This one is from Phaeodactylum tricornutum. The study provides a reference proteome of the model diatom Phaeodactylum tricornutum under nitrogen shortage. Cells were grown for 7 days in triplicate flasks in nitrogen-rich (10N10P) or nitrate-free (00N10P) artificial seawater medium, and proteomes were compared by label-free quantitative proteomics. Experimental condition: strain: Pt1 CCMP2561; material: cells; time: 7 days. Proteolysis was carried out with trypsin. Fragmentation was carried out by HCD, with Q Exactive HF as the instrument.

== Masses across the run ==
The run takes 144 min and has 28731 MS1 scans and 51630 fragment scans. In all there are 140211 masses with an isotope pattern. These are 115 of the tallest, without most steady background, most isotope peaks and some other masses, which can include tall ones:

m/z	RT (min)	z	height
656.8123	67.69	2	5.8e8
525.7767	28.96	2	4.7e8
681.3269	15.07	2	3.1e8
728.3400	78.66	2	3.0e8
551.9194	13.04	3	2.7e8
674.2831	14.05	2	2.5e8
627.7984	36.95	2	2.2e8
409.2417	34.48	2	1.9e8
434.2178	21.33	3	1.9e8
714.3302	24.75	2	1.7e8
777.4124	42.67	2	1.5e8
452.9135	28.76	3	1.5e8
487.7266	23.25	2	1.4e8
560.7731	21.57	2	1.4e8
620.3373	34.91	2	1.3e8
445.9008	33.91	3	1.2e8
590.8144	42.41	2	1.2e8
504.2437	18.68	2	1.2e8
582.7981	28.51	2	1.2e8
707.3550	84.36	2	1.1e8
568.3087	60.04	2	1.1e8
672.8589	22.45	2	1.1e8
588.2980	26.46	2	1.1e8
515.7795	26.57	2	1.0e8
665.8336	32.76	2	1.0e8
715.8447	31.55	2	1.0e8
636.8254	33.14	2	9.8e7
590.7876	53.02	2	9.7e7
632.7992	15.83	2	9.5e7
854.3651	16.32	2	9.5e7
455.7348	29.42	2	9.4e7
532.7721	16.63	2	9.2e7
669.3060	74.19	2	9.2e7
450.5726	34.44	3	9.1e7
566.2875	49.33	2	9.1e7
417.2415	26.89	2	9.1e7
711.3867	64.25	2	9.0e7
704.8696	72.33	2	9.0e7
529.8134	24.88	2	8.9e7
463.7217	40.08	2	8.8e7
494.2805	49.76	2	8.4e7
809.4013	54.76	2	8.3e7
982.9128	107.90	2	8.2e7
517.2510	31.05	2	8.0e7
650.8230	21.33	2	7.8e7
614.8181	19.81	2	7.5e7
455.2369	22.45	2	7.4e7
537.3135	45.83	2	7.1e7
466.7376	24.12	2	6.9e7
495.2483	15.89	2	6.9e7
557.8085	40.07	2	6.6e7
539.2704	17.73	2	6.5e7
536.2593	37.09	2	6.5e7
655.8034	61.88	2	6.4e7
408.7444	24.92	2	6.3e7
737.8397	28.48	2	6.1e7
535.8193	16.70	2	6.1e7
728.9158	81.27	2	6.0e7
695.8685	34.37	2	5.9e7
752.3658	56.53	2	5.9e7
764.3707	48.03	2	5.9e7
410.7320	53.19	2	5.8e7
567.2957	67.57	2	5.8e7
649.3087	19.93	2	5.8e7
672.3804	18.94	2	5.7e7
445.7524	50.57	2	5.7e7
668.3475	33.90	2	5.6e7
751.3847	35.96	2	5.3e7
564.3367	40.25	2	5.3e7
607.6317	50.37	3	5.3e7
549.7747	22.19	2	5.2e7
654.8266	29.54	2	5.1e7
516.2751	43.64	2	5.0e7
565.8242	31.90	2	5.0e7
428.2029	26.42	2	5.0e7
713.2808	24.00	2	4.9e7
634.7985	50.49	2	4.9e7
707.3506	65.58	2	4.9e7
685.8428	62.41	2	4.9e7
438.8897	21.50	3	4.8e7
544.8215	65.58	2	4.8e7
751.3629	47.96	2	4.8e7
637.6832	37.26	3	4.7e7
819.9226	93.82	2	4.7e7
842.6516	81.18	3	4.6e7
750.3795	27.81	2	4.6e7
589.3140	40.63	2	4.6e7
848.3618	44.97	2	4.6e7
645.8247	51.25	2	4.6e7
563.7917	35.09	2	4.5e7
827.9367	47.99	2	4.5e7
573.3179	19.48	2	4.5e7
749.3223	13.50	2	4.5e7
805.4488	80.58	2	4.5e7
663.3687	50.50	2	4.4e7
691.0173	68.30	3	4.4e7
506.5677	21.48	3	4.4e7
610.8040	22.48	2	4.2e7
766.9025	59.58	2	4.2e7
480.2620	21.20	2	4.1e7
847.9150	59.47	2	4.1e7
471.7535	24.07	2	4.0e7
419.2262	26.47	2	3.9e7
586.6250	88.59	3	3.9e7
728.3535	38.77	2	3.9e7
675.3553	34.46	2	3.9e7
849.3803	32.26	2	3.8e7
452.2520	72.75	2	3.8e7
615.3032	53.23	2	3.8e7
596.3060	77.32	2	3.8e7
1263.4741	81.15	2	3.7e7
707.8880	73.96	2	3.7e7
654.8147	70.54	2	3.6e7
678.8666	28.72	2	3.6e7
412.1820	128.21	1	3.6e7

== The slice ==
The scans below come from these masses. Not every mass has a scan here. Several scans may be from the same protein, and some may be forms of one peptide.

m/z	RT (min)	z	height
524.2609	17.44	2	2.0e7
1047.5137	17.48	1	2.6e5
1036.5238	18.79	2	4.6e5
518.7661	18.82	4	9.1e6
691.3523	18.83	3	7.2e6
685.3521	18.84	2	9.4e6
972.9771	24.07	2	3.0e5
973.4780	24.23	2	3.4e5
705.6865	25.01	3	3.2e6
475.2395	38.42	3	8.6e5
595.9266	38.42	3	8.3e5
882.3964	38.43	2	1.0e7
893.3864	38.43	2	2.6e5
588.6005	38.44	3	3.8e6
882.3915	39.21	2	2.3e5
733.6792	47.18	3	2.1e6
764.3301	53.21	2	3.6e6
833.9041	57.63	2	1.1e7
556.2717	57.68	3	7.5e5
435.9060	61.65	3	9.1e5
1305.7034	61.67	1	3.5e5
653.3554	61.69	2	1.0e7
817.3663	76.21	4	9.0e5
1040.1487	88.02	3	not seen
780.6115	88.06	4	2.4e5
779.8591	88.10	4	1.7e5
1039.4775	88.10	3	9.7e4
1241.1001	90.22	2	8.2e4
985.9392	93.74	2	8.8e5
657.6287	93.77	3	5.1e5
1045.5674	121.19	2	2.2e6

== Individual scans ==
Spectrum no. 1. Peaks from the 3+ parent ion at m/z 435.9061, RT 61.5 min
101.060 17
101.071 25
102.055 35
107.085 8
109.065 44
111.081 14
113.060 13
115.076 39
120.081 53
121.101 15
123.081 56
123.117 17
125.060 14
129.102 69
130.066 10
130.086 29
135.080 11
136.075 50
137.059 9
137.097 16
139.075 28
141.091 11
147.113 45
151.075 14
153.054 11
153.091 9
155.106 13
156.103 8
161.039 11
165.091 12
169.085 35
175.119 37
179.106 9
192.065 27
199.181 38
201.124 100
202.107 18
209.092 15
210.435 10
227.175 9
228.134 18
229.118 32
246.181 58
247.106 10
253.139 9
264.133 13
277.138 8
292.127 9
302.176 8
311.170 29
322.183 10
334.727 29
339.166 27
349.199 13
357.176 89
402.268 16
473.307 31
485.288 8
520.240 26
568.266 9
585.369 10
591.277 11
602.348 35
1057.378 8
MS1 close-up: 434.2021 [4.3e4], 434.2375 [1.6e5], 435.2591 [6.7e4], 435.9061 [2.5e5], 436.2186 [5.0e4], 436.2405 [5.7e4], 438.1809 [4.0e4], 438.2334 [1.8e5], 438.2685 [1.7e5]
Peak identities: 101.071 = imm Q, 102.055 = imm E, 129.102 = y1-H2O, 130.086 = y1-NH3, 136.075 = imm Y, 147.113 = y1, 201.124 = a2, 228.134 = AGV internal, 229.118 = b2, 246.181 = y2, 339.166 = b3-H2O, 357.176 = b3, 402.268 = y4, 473.307 = y5, 520.240 = b4, 591.277 = b5, 602.348 = y6
Best match: DIQYAIEAGVVK
Assignment confidence: 99%

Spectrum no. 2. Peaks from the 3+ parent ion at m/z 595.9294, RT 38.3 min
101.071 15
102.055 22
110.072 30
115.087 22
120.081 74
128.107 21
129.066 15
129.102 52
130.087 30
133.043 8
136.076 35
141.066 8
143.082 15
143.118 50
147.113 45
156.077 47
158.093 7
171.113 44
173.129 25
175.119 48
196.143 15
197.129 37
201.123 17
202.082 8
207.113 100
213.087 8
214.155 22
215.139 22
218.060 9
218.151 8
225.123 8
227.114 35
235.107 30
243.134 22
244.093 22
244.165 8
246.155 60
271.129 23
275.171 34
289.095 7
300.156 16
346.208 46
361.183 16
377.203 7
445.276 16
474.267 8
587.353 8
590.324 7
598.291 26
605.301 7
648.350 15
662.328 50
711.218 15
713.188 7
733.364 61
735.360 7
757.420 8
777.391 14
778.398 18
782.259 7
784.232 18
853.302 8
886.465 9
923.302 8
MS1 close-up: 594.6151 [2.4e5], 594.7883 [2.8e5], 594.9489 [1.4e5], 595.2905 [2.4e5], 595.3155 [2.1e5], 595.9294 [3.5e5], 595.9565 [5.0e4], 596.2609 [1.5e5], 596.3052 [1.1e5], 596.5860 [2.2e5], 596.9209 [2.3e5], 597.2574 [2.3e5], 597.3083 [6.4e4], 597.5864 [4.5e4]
Peak identities: 115.087 = a2, 129.102 = y1-H2O, 130.087 = y1-NH3, 133.043 = imm C(cam), 143.082 = b2, 147.113 = y1, 201.123 = y2-NH3, 218.151 = y2, 275.171 = y3, 289.095 = AGC(cam) internal, 346.208 = y4, 445.276 = y5, 605.301 = y6, 662.328 = y7, 711.218 = b7, 733.364 = y8, 782.259 = b8, 853.302 = b9, 923.302 = b10-NH3
Best match: AADNSDDAASIAGC(cam)VAGAK + a sodium ion in place of a proton (+21.982 Da) (site open)
Assignment confidence: 90%

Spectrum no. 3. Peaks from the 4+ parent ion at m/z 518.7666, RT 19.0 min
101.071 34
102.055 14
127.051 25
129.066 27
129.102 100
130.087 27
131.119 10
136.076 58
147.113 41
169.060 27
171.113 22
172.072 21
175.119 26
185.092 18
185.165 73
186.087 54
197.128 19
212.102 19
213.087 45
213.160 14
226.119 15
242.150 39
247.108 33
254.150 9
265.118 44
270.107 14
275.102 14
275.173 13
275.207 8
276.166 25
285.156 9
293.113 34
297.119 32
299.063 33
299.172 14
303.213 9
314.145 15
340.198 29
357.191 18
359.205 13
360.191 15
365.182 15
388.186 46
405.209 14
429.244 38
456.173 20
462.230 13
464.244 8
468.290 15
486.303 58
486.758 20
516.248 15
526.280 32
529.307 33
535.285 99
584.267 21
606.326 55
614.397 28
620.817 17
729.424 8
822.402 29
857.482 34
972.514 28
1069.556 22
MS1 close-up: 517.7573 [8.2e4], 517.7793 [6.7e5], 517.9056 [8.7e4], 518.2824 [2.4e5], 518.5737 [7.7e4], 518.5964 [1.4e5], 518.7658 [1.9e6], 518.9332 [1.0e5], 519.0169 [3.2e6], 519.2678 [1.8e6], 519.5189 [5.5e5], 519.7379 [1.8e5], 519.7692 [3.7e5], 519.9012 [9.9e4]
Peak identities: 101.071 = imm Q, 102.055 = a1, 129.102 = y1-H2O, 130.087 = y1-NH3, 136.076 = imm Y, 147.113 = y1, 265.118 = a2, 270.107 = PDG internal, 275.102 = b2-H2O, 275.207 = y2, 285.156 = IGN internal, 293.113 = b2, 299.172 = LQG internal, 314.145 = QGQ internal, 340.198 = KPN internal, 357.191 = y10^3, 388.186 = b3-H2O, 405.209 = YLQ internal, 429.244 = y8^2, 456.173 = PDGAD internal, 462.230 = YLQG internal, 468.290 = y4-H2O, 486.303 = y4, 486.758 = y9^2, 516.248 = b4-H2O, 526.280 = y10-H2O^2, 535.285 = y10^2, 584.267 = PDGADK internal, 614.397 = y5, 620.817 = y12^2, 729.424 = y6, 857.482 = y8, 972.514 = y9, 1069.556 = y10
Best match: EYLQGQIGNPDGADKPNKK
Assignment confidence: 99%

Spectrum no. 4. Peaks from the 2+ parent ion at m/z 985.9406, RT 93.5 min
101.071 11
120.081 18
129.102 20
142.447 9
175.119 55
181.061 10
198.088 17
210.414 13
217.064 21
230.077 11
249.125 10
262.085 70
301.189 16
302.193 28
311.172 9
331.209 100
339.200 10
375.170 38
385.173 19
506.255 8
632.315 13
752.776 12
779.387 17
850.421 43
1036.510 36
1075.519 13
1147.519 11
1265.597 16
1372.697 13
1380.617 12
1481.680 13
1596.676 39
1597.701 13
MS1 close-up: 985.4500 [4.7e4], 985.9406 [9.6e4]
Peak identities: 101.071 = imm Q, 120.081 = imm F, 175.119 = y1, 198.088 = b2-CH4SO, 262.085 = b2, 311.172 = b3-CH4SO, 331.209 = y3, 375.170 = b3, 632.315 = y5, 779.387 = y6, 850.421 = y7, 1265.597 = y10, 1481.680 = y12
Best match: M(ox)NIDTDTQWAFWDGVR
Assignment confidence: 99%

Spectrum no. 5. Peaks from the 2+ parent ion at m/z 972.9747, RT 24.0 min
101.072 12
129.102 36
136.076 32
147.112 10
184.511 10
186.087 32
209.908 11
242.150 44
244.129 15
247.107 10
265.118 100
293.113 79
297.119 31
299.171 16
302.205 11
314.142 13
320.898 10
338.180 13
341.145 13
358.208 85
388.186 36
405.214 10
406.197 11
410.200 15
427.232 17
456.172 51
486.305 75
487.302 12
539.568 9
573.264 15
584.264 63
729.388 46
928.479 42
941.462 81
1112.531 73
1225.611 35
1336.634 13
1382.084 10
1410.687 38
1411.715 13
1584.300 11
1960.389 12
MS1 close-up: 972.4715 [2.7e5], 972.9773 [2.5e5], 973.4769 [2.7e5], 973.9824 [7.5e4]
Peak identities: 101.072 = imm Q, 129.102 = y1-H2O, 136.076 = imm Y, 147.112 = y1, 186.087 = QG internal, 242.150 = LQ internal, 244.129 = y2-NH3, 265.118 = a2, 293.113 = b2, 299.171 = LQG internal, 314.142 = QGQ internal, 341.145 = PDGA internal, 358.208 = y3, 388.186 = b3-H2O, 405.214 = YLQ internal, 406.197 = b3, 427.232 = LQGQ internal, 456.172 = PDGAD internal, 486.305 = y4, 573.264 = b5-H2O, 584.264 = PDGADK internal, 729.388 = y7, 941.462 = y9, 1112.531 = y11, 1225.611 = y12, 1336.634 = y13-NH3, 1410.687 = y14
Best match: EYLQGQIGNPDGADKPNK isolated at M+1
Assignment confidence: 99%

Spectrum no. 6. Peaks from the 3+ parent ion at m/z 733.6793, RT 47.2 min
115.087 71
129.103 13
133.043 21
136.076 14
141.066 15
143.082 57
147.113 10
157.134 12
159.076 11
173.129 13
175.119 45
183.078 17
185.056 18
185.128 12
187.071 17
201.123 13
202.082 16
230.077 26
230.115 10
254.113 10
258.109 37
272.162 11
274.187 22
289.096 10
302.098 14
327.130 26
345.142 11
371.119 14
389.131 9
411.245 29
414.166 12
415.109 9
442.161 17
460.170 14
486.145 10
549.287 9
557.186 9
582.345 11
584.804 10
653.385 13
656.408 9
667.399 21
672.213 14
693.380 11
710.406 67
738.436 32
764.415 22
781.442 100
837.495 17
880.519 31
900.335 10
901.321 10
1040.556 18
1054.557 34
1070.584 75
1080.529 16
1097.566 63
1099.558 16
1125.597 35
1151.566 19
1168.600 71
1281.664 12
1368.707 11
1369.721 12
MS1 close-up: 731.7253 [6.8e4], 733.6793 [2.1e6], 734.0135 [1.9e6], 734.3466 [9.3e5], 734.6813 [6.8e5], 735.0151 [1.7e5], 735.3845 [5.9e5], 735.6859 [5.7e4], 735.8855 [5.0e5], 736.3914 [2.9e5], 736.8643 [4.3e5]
Peak identities: 115.087 = a2, 133.043 = imm C(cam), 141.066 = AS-H2O internal, 143.082 = b2, 157.134 = IA-CO internal, 159.076 = AS internal, 173.129 = SI-CO internal, 175.119 = y1, 185.128 = IA internal, 187.071 = AD internal, 201.123 = SI internal, 202.082 = NS internal, 230.077 = DN internal, 230.115 = a3, 258.109 = b3, 272.162 = ASI internal, 274.187 = y2, 289.096 = AGC(cam) internal, 302.098 = DDA internal, 345.142 = DAAS internal, 389.131 = SDDA internal, 411.245 = y3, 442.161 = b5-NH3, 549.287 = y10^2, 557.186 = b6-NH3, 582.345 = y4, 584.804 = y11^2, 653.385 = y5, 672.213 = b7-NH3, 693.380 = y6-NH3, 710.406 = y6, 764.415 = y7-NH3, 781.442 = y7, 880.519 = y8, 900.335 = b10-H2O, 901.321 = b10-NH3, 1040.556 = y9, 1080.529 = y10-NH3, 1097.566 = y10, 1151.566 = y11-NH3, 1168.600 = y11, 1368.707 = y13, 1369.721 = y13 13C
Best match: AADNSDDAASIAGC(cam)VAGAK(carb)HVR
Assignment confidence: 90%

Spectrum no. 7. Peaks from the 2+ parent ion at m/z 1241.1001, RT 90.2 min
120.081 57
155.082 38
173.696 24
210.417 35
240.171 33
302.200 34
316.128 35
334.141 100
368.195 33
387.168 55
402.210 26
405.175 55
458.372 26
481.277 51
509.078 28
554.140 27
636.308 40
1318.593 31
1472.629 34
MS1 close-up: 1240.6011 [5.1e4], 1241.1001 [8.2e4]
Peak identities: 120.081 = imm F, 316.128 = b3-H2O, 334.141 = b3, 368.195 = PGVN internal, 387.168 = b4-H2O, 405.175 = b4, 481.277 = PGVNI internal
Best match: EGFAIPGVNIVGTNSINAC(cam)M(ox)EAAK isolated at M+2
Assignment confidence: 35%
Close rivals: EGFAIPGVN(deam)IVGTNSINAC(cam)M(ox)EAAK isolated at M+1 (prob. 10%); EGFAIPGVNIVGTN(deam)SINAC(cam)M(ox)EAAK isolated at M+1 (prob. 5%)

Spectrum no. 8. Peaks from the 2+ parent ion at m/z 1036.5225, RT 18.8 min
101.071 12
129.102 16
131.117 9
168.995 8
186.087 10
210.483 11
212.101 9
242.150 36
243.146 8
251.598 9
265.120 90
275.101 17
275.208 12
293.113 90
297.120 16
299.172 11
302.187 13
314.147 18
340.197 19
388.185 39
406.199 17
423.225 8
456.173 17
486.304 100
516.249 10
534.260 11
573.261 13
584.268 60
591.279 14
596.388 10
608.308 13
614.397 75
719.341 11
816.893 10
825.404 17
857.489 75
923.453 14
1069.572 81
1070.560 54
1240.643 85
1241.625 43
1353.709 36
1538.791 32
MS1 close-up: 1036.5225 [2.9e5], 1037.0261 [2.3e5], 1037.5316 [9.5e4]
Same neutral mass as scan 3, at another charge and at about the same time. Shared peaks include that scan's b2, y2, y4, y5, y8 and y10.
Peak identities: 101.071 = imm Q, 129.102 = y1-H2O, 186.087 = QG internal, 242.150 = LQ internal, 243.146 = NK internal, 265.120 = a2, 275.101 = b2-H2O, 275.208 = y2, 293.113 = b2, 299.172 = LQG internal, 314.147 = QGQ internal, 340.197 = KPN internal, 388.185 = b3-H2O, 406.199 = b3, 456.173 = PDGAD internal, 486.304 = y4, 516.249 = b4-H2O, 534.260 = b4, 573.261 = b5-H2O, 584.268 = PDGADK internal, 591.279 = b5, 614.397 = y5, 719.341 = b6, 825.404 = y16-NH3^2, 857.489 = y8, 1069.572 = y10, 1240.643 = y12, 1353.709 = y13, 1538.791 = y15
Best match: EYLQGQIGNPDGADKPNKK
Assignment confidence: 99%

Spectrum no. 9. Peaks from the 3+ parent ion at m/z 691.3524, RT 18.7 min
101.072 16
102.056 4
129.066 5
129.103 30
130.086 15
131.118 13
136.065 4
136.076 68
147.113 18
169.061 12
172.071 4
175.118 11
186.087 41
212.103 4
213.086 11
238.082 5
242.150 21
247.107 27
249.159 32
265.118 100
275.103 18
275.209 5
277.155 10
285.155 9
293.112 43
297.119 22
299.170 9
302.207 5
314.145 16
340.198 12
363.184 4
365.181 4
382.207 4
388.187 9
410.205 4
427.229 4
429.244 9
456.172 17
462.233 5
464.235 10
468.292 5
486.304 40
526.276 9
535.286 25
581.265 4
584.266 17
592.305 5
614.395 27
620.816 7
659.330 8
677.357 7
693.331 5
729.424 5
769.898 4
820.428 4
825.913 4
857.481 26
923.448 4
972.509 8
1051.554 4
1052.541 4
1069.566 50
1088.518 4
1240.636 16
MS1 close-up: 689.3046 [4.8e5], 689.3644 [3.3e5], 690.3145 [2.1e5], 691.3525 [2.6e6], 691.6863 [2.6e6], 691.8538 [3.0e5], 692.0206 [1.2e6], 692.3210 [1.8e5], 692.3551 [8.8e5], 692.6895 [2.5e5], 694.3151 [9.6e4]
Same neutral mass as scan 3, at another charge and at about the same time. Shared peaks include that scan's y5, y6, y8, y8^2, y9, y10, y10^2 and y12^2.
Peak identities: 101.072 = imm Q, 102.056 = a1, 129.066 = GA internal, 129.103 = y1-H2O, 130.086 = y1-NH3, 136.076 = imm Y, 147.113 = y1, 172.071 = GN internal, 186.087 = QG internal, 212.103 = NP internal, 213.086 = PD internal, 242.150 = LQ internal, 249.159 = YL-CO internal, 265.118 = a2, 275.103 = b2-H2O, 275.209 = y2, 277.155 = YL internal, 285.155 = IGN internal, 293.112 = b2, 299.170 = LQG internal, 314.145 = QGQ internal, 340.198 = KPN internal, 382.207 = IGNP internal, 388.187 = b3-H2O, 427.229 = LQGQ internal, 429.244 = y8^2, 456.172 = PDGAD internal, 462.233 = YLQG internal, 468.292 = y4-H2O, 486.304 = y4, 526.276 = y10-H2O^2, 535.286 = y10^2, 584.266 = PDGADK internal, 592.305 = y11^2, 614.395 = y5, 620.816 = y12^2, 677.357 = y13^2, 729.424 = y6, 769.898 = y15^2, 857.481 = y8, 972.509 = y9, 1051.554 = y10-H2O, 1052.541 = y10-NH3, 1069.566 = y10, 1240.636 = y12
Best match: EYLQGQIGNPDGADKPNKK
Assignment confidence: 99%

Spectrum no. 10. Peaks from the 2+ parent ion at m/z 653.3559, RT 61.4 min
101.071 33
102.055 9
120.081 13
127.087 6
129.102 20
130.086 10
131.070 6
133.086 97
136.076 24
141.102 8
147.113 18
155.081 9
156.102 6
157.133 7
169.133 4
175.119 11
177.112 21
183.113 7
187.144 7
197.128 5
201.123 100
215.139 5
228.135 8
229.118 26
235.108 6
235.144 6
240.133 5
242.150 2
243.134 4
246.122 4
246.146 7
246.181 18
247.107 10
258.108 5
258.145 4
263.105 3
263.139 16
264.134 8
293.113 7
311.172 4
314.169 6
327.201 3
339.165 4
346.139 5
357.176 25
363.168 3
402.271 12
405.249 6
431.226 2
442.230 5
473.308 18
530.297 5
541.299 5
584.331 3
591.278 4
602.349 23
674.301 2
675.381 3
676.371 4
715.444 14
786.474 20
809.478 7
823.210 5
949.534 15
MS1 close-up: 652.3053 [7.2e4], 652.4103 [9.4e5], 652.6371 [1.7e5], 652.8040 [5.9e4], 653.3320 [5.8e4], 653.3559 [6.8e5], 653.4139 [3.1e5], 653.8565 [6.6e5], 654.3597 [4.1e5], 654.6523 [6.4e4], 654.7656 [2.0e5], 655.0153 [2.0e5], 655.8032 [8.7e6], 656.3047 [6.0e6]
Same neutral mass as scan 1, in a different charge state and at about the same time. Shared peaks include scan 1's b2, b3, b5, y1, y2, y4, y5 and y6.
Peak identities: 101.071 = imm Q, 102.055 = imm E, 129.102 = y1-H2O, 130.086 = y1-NH3, 136.076 = imm Y, 147.113 = y1, 201.123 = a2, 215.139 = IE-CO internal, 228.135 = AGV internal, 229.118 = b2, 235.108 = YA internal, 242.150 = IQ internal, 243.134 = IE internal, 246.181 = y2, 258.108 = EAG internal, 314.169 = AIE internal, 327.201 = AGVV internal, 339.165 = b3-H2O, 357.176 = b3, 363.168 = QYA internal, 402.271 = y4, 473.308 = y5, 530.297 = y10-H2O^2, 591.278 = b5, 602.349 = y6, 786.474 = y8, 949.534 = y9
Best match: DIQYAIEAGVVK
Assignment confidence: 99%

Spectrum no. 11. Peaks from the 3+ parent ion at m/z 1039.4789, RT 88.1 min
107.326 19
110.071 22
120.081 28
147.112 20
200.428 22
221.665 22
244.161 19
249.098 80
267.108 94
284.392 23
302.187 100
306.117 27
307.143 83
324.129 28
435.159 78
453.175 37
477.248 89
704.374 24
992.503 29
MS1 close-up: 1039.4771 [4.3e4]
Peak identities: 110.071 = imm H, 120.081 = imm F, 147.112 = y1, 249.098 = b2-H2O, 267.108 = b2, 306.117 = b3-H2O, 307.143 = y2, 324.129 = b3, 435.159 = b4-H2O, 453.175 = b4, 477.248 = y4, 704.374 = y6
Best match: EHGEPLFSSHM(ox)LDLSEESLEENIGIC(cam)K
Assignment confidence: 90%

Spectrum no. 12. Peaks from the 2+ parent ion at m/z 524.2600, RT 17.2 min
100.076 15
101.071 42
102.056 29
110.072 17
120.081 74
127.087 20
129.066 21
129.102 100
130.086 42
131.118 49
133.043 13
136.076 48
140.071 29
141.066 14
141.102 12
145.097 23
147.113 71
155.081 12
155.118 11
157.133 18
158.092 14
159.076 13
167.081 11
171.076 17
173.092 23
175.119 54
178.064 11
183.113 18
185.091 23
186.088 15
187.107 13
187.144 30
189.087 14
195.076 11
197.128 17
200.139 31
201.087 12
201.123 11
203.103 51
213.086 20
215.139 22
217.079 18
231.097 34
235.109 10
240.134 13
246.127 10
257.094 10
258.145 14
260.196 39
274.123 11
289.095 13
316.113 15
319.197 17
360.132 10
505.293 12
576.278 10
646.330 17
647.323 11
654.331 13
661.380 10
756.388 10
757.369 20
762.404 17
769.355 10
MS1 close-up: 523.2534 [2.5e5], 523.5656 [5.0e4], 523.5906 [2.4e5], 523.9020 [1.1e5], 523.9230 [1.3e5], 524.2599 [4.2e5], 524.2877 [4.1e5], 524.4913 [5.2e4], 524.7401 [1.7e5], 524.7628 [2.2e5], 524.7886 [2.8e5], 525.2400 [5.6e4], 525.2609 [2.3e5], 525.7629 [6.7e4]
Peak identities: 101.071 = imm Q, 102.056 = imm E, 129.102 = y1-H2O, 130.086 = y1-NH3, 133.043 = imm C(cam), 147.113 = y1, 246.127 = a2, 260.196 = y2, 274.123 = b2, 646.330 = y6, 756.388 = y7-H2O, 757.369 = y7-NH3
Best match: LC(cam)QAAEDLK
Assignment confidence: 99%

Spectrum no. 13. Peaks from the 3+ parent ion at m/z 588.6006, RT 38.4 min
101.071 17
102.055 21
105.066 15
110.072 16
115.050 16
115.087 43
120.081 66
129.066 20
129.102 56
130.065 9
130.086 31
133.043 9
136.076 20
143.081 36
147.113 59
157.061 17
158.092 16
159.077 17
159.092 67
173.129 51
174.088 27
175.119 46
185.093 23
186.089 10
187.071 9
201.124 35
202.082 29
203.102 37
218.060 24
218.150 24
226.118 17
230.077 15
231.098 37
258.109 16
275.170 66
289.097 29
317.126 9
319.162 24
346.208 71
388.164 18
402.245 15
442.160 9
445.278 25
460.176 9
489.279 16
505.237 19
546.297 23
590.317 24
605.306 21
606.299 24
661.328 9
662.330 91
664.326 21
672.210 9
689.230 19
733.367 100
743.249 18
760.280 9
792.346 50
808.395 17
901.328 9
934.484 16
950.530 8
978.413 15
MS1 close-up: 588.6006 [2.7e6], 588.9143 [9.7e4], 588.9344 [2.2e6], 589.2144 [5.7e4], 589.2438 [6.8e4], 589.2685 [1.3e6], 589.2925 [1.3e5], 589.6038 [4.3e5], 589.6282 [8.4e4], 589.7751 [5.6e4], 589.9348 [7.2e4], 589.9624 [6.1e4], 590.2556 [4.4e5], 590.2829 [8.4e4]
Relative to scan 2, the neutral mass is about 21.99 Da lighter. The peaks in common include scan 2's y1, y2, y3, y4, y5, y6, y7 and y8. Shifted by that mass: that scan's b7 to 689.230, b8 to 760.280.
Peak identities: 115.087 = a2, 129.102 = y1-H2O, 130.086 = y1-NH3, 133.043 = imm C(cam), 143.081 = b2, 147.113 = y1, 201.124 = y2-NH3, 218.150 = y2, 258.109 = b3, 275.170 = y3, 289.097 = AGC(cam) internal, 317.126 = GC(cam)V internal, 346.208 = y4, 388.164 = AGC(cam)V internal, 442.160 = b5-NH3, 445.278 = y5, 605.306 = y6, 662.330 = y7, 672.210 = b7-NH3, 689.230 = b7, 733.367 = y8, 743.249 = b8-NH3, 760.280 = b8
Best match: AADNSDDAASIAGC(cam)VAGAK
Assignment confidence: 99%

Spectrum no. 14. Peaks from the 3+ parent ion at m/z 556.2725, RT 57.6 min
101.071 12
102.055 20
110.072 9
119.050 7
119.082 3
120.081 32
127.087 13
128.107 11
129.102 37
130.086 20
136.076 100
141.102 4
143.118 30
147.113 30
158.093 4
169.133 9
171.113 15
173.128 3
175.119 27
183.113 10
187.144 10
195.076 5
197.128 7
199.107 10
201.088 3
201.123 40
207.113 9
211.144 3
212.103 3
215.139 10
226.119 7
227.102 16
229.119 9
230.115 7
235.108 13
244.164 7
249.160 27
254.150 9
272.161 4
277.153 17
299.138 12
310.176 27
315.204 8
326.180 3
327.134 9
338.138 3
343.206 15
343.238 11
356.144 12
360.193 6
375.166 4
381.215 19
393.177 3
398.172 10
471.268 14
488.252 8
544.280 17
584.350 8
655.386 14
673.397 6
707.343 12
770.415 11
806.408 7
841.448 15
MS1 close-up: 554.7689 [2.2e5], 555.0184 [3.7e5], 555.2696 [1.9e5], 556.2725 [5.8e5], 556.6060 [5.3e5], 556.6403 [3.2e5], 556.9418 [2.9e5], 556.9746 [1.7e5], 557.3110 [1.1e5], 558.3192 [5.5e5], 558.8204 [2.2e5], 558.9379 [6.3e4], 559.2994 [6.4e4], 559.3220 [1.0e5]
Peak identities: 101.071 = imm Q, 102.055 = imm E, 129.102 = y1-H2O, 130.086 = y1-NH3, 136.076 = imm Y, 147.113 = y1, 249.160 = a2, 277.153 = b2, 310.176 = y2, 338.138 = PEE-H2O internal, 356.144 = PEE internal, 360.193 = b3-H2O, 375.166 = YTQ-H2O internal, 381.215 = y3, 393.177 = YTQ internal, 398.172 = YYA internal, 488.252 = b4-H2O, 544.280 = y4, 707.343 = y5, 806.408 = y6
Best match: LYTQPEEVYYAYK
Assignment confidence: 99%

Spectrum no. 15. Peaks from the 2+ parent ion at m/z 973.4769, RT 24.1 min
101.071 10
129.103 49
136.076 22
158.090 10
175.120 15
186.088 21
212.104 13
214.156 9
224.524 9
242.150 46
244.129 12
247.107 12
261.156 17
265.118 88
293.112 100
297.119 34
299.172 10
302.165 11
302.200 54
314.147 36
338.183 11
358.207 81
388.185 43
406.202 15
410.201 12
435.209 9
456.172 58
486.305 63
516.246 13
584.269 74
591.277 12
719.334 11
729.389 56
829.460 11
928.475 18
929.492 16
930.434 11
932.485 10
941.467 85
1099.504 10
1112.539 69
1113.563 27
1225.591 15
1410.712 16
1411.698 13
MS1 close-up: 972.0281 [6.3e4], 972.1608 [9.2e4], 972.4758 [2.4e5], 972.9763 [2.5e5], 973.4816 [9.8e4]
Peak identities: 101.071 = imm Q, 129.103 = y1-H2O, 136.076 = imm Y, 186.088 = QG internal, 212.104 = NP internal, 214.156 = LQ-CO internal, 242.150 = LQ internal, 244.129 = y2-NH3, 261.156 = y2, 265.118 = a2, 293.112 = b2, 299.172 = LQG internal, 314.147 = QGQ internal, 358.207 = y3, 388.185 = b3-H2O, 406.202 = b3, 456.172 = PDGAD internal, 486.305 = y4, 516.246 = b4-H2O, 584.269 = PDGADK internal, 591.277 = b5, 719.334 = b6, 729.389 = y7, 941.467 = y9, 1112.539 = y11, 1410.712 = y14
Best match: EYLQGQIGNPDGADKPNK isolated at M+2
Assignment confidence: 99%

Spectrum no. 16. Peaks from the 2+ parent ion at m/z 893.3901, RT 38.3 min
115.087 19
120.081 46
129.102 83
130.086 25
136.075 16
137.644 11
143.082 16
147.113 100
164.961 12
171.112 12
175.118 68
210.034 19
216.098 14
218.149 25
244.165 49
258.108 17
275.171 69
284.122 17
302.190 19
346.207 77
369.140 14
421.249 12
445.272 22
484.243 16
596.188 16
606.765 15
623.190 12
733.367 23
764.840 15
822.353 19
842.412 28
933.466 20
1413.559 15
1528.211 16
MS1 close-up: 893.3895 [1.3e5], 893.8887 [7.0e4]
Same neutral mass as scan 2, at another charge and at about the same time. The peaks in common include that scan's b2, y1, y2, y3, y4, y5 and y8.
Peak identities: 115.087 = a2, 129.102 = y1-H2O, 130.086 = y1-NH3, 143.082 = b2, 147.113 = y1, 171.112 = VA internal, 218.149 = y2, 258.108 = b3, 275.171 = y3, 346.207 = y4, 445.272 = y5, 596.188 = b6, 733.367 = y8, 764.840 = y16^2, 822.353 = y17^2
Best match: AADNSDDAASIAGC(cam)VAGAK + a sodium ion in place of a proton (+21.982 Da) (site open)
Assignment confidence: 90%

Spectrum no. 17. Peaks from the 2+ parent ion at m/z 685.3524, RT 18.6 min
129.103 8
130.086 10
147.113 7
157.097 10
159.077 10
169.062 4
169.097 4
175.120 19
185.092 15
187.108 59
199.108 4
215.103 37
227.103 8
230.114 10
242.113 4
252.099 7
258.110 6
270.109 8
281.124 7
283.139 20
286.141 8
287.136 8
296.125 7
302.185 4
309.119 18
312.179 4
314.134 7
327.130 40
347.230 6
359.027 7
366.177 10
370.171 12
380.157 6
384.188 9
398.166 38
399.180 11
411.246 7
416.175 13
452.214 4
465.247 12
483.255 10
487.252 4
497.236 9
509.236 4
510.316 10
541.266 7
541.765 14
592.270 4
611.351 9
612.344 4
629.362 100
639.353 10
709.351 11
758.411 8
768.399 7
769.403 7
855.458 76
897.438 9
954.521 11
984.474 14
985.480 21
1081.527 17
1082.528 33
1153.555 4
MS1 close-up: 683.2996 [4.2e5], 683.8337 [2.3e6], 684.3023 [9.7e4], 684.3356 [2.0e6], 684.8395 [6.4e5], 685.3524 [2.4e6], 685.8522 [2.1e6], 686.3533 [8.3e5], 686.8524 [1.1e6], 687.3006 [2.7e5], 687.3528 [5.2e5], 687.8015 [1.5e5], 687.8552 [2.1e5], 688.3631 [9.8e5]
Peak identities: 129.103 = y1-H2O, 130.086 = y1-NH3, 147.113 = y1, 159.077 = a2, 169.062 = b2-H2O, 230.114 = TGA internal, 270.109 = b3-H2O, 283.139 = PGQ internal, 287.136 = GQT internal, 327.130 = b4-H2O, 347.230 = y3, 384.188 = PGQT internal, 398.166 = b5-H2O, 416.175 = b5, 483.255 = PGQTV internal, 497.236 = b6-H2O, 509.236 = PEPGQ internal, 611.351 = y6-H2O, 612.344 = y6-NH3, 629.362 = y6, 758.411 = y7, 855.458 = y8, 954.521 = y9
Best match: EGTGAVPEPGQTVK
Assignment confidence: 90%
Likely interfering peptide: DVAPSEEEVVHR, 2+, precursor 683.83. Ions: 175.120 = y1, 215.103 = b2, 286.141 = b3, 312.179 = y2, 411.246 = y3, 510.316 = y4, 639.353 = y5, 768.399 = y6, 897.438 = y7, 984.474 = y8, 1081.527 = y9

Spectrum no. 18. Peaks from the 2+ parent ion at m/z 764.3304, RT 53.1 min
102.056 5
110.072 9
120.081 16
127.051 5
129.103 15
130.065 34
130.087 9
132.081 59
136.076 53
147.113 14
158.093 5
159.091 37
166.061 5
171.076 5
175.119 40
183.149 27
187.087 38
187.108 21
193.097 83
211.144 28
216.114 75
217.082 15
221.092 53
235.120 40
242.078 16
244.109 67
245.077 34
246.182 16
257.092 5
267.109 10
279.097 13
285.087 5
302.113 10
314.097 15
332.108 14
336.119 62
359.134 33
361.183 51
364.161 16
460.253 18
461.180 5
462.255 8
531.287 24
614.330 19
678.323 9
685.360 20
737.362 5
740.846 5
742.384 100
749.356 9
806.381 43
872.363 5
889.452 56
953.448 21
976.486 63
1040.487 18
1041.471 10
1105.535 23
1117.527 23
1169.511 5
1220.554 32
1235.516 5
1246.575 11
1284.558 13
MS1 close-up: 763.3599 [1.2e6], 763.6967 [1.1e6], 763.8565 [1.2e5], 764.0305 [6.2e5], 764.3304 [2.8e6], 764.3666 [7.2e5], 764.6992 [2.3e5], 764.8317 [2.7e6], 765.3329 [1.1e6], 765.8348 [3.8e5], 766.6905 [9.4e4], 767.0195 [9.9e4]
Peak identities: 102.056 = imm E, 120.081 = imm F, 158.093 = y1-NH3, 159.091 = imm W, 175.119 = y1, 216.114 = a2, 244.109 = b2, 314.097 = DES-H2O internal, 332.108 = DES internal, 359.134 = b3, 361.183 = y3, 460.253 = y4, 531.287 = y5, 678.323 = y6, 685.360 = y7-CH4SO, 742.384 = y8-CH4SO, 749.356 = y7, 806.381 = y8, 889.452 = y9-CH4SO, 953.448 = y9, 976.486 = y10-CH4SO, 1040.487 = y10, 1169.511 = y11, 1220.554 = y12-CH4SO, 1284.558 = y12
Best match: GWDESFGAM(ox)AVGER
Assignment confidence: 99%

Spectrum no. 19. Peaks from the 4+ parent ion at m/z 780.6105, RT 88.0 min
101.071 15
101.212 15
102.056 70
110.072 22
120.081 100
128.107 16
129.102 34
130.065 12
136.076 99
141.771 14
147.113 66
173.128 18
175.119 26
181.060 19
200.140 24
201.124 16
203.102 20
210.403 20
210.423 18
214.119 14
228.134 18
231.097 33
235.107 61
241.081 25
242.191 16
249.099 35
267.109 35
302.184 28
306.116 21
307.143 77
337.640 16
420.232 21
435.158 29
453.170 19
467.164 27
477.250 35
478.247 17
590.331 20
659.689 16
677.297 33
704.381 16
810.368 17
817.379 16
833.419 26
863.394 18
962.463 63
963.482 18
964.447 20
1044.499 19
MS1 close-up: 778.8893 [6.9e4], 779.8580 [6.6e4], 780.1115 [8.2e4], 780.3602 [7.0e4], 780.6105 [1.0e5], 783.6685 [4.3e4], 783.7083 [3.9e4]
Peak identities: 102.056 = a1, 110.072 = imm H, 120.081 = imm F, 129.102 = y1-H2O, 147.113 = y1, 173.128 = LS-CO internal, 200.140 = NI-CO internal, 201.124 = LS internal, 228.134 = NI internal, 235.107 = FS internal, 249.099 = b2-H2O, 267.109 = b2, 306.116 = b3-H2O, 307.143 = y2, 420.232 = y3, 435.158 = b4-H2O, 453.170 = b4, 477.250 = y4, 590.331 = y5, 704.381 = y6, 810.368 = b7, 833.419 = y7, 962.463 = y8
Best match: EHGEPLFSSHM(ox)LDLSEESLEENIGIC(cam)K isolated at M+3
Assignment confidence: 90%

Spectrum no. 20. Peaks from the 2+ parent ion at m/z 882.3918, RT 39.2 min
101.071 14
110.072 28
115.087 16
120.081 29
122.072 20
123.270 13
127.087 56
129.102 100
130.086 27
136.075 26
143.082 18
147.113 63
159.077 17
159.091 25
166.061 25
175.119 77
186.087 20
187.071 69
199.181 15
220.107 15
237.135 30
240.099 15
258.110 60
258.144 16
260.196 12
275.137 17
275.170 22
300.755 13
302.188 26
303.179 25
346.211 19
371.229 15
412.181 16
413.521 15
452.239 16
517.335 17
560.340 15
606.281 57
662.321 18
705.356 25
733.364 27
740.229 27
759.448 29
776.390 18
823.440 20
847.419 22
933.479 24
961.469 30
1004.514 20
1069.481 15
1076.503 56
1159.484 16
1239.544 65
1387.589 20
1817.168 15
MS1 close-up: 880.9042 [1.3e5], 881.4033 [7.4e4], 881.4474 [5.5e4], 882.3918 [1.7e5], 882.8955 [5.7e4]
The same neutral mass as scan 13, in a different charge state. Shared peaks include that scan's b2, b3, y1, y3, y4, y7 and y8.
Peak identities: 115.087 = a2, 129.102 = y1-H2O, 130.086 = y1-NH3, 143.082 = b2, 147.113 = y1, 240.099 = b3-H2O, 258.110 = b3, 258.144 = y3-NH3, 275.170 = y3, 346.211 = y4, 662.321 = y7, 733.364 = y8, 933.479 = y10, 1004.514 = y11, 1159.484 = b13
Best match: AADNSDDAASIAGC(cam)VAGAK
Assignment confidence: 90%
Likely interfering peptide: MGTSFYDNAAVSSEQR, 2+, precursor 881.89. Ions: 175.119 = y1, 303.179 = y2, 606.281 = y5, 705.356 = y6, 776.390 = y7, 847.419 = y8, 961.469 = y9

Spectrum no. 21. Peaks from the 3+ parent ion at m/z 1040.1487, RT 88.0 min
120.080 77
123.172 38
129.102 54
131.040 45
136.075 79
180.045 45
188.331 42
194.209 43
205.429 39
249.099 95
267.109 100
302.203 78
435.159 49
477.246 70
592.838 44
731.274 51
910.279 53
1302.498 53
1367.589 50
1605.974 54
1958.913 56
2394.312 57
Peak identities: 120.080 = imm F, 129.102 = y1-H2O, 249.099 = b2-H2O, 267.109 = b2, 435.159 = b4-H2O, 477.246 = y4
Best match: EHGEPLFSSHM(ox)LDLSEESLEENIGIC(cam)K isolated at M+2
Assignment confidence: 60%

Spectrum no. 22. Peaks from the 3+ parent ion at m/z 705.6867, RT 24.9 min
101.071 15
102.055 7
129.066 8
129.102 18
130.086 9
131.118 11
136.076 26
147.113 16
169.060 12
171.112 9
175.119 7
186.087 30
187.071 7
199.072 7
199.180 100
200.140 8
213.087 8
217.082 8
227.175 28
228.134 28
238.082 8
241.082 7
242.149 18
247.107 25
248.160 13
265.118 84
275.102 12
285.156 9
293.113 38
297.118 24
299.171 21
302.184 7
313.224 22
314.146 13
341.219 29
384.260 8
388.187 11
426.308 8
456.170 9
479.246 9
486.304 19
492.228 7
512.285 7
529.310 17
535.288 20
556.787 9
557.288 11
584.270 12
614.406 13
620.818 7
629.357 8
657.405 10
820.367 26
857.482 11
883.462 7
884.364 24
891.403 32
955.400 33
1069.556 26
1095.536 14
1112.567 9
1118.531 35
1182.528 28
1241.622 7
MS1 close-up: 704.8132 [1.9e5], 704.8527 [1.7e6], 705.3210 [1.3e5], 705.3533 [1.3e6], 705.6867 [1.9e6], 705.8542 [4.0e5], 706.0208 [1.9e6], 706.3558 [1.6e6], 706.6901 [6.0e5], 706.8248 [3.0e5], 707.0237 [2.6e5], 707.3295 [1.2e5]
Peak identities: none made
Best match: no confident match

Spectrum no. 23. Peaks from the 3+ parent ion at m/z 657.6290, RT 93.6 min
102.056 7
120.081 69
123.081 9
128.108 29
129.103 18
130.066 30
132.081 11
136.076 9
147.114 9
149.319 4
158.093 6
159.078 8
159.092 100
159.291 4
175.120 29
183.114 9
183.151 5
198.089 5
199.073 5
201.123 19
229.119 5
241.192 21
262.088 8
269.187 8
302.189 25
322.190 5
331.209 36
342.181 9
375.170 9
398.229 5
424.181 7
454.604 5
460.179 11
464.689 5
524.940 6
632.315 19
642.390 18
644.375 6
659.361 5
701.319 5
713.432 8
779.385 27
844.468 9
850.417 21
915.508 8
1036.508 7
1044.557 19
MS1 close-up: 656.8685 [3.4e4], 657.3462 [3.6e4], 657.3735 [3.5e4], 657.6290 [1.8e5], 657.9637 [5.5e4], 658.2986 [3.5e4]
The same neutral mass as scan 4, in a different charge state and at about the same time. The peaks in common include scan 4's b2, b3, y1, y3, y5, y6 and y7.
Peak identities: 120.081 = imm F, 158.093 = y1-NH3, 159.092 = imm W, 175.120 = y1, 198.089 = b2-CH4SO, 201.123 = ID-CO internal, 229.119 = ID internal, 262.088 = b2, 331.209 = y3, 375.170 = b3, 632.315 = y5, 779.385 = y6, 850.417 = y7, 1036.508 = y8
Best match: M(ox)NIDTDTQWAFWDGVR
Assignment confidence: 99%

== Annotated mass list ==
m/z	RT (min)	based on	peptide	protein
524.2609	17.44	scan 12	LC(cam)QAAEDLK	FbaC1
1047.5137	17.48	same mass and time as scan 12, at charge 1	LC(cam)QAAEDLK	FbaC1
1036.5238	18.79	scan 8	EYLQGQIGNPDGADKPNKK	FbaC1
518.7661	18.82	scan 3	EYLQGQIGNPDGADKPNKK	FbaC1
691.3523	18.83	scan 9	EYLQGQIGNPDGADKPNKK	FbaC1
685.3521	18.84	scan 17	EGTGAVPEPGQTVK	peptidylprolyl isomerase (B7FWT8)
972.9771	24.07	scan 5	EYLQGQIGNPDGADKPNK isolated at M+1	FbaC1
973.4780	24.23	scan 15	EYLQGQIGNPDGADKPNK isolated at M+2	FbaC1
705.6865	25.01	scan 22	not assigned	-
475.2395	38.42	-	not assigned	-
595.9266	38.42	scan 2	AADNSDDAASIAGC(cam)VAGAK with a sodium ion in place of a proton (+21.982 Da); the site is not settled	FbaC1
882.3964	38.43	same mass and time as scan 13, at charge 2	AADNSDDAASIAGC(cam)VAGAK	FbaC1
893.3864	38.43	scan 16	AADNSDDAASIAGC(cam)VAGAK + a sodium ion in place of a proton (+21.982 Da) (site open)	FbaC1
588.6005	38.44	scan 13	AADNSDDAASIAGC(cam)VAGAK	FbaC1
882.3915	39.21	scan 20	AADNSDDAASIAGC(cam)VAGAK	FbaC1
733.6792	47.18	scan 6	AADNSDDAASIAGC(cam)VAGAK(carb)HVR	FbaC1
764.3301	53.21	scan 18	GWDESFGAM(ox)AVGER	peptidylprolyl isomerase (B7FWT8)
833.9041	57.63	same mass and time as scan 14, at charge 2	LYTQPEEVYYAYK	FbaC1
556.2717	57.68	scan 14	LYTQPEEVYYAYK	FbaC1
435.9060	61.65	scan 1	DIQYAIEAGVVK	FbaC1
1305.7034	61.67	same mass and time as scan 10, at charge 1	DIQYAIEAGVVK	FbaC1
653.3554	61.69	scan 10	DIQYAIEAGVVK	FbaC1
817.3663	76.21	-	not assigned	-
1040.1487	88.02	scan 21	EHGEPLFSSHM(ox)LDLSEESLEENIGIC(cam)K isolated at M+2 (uncertain)	FbaC1, if the peptide is right
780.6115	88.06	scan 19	EHGEPLFSSHM(ox)LDLSEESLEENIGIC(cam)K isolated at M+3	FbaC1
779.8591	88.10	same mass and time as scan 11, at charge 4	EHGEPLFSSHM(ox)LDLSEESLEENIGIC(cam)K	FbaC1
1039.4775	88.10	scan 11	EHGEPLFSSHM(ox)LDLSEESLEENIGIC(cam)K	FbaC1
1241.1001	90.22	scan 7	EGFAIPGVNIVGTNSINAC(cam)M(ox)EAAK isolated at M+2 (only a guess)	FbaC1, if the peptide is right
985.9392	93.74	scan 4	M(ox)NIDTDTQWAFWDGVR	FbaC1
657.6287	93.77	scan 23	M(ox)NIDTDTQWAFWDGVR	FbaC1
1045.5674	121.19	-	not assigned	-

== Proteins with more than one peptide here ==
- Scans 1, 2, 3, 4, 5, 6, 8, 9, 10, 11, 12, 13, 14, 15, 16, 19, 20 and 23: 9 peptides of fructose-bisphosphate aldolase (FbaC1, Q84XB5). These scans cover residues 114-135, 173-199, 236-248, 316-343, 351-369 and 388-396 of its 402 residues. Scans 7 and 21 may belong here too.
- Scans 17 and 18: 2 peptides of peptidylprolyl isomerase (PHATRDRAFT_19690, B7FWT8). These scans cover residues 73-86 and 124-137 of its 173 residues.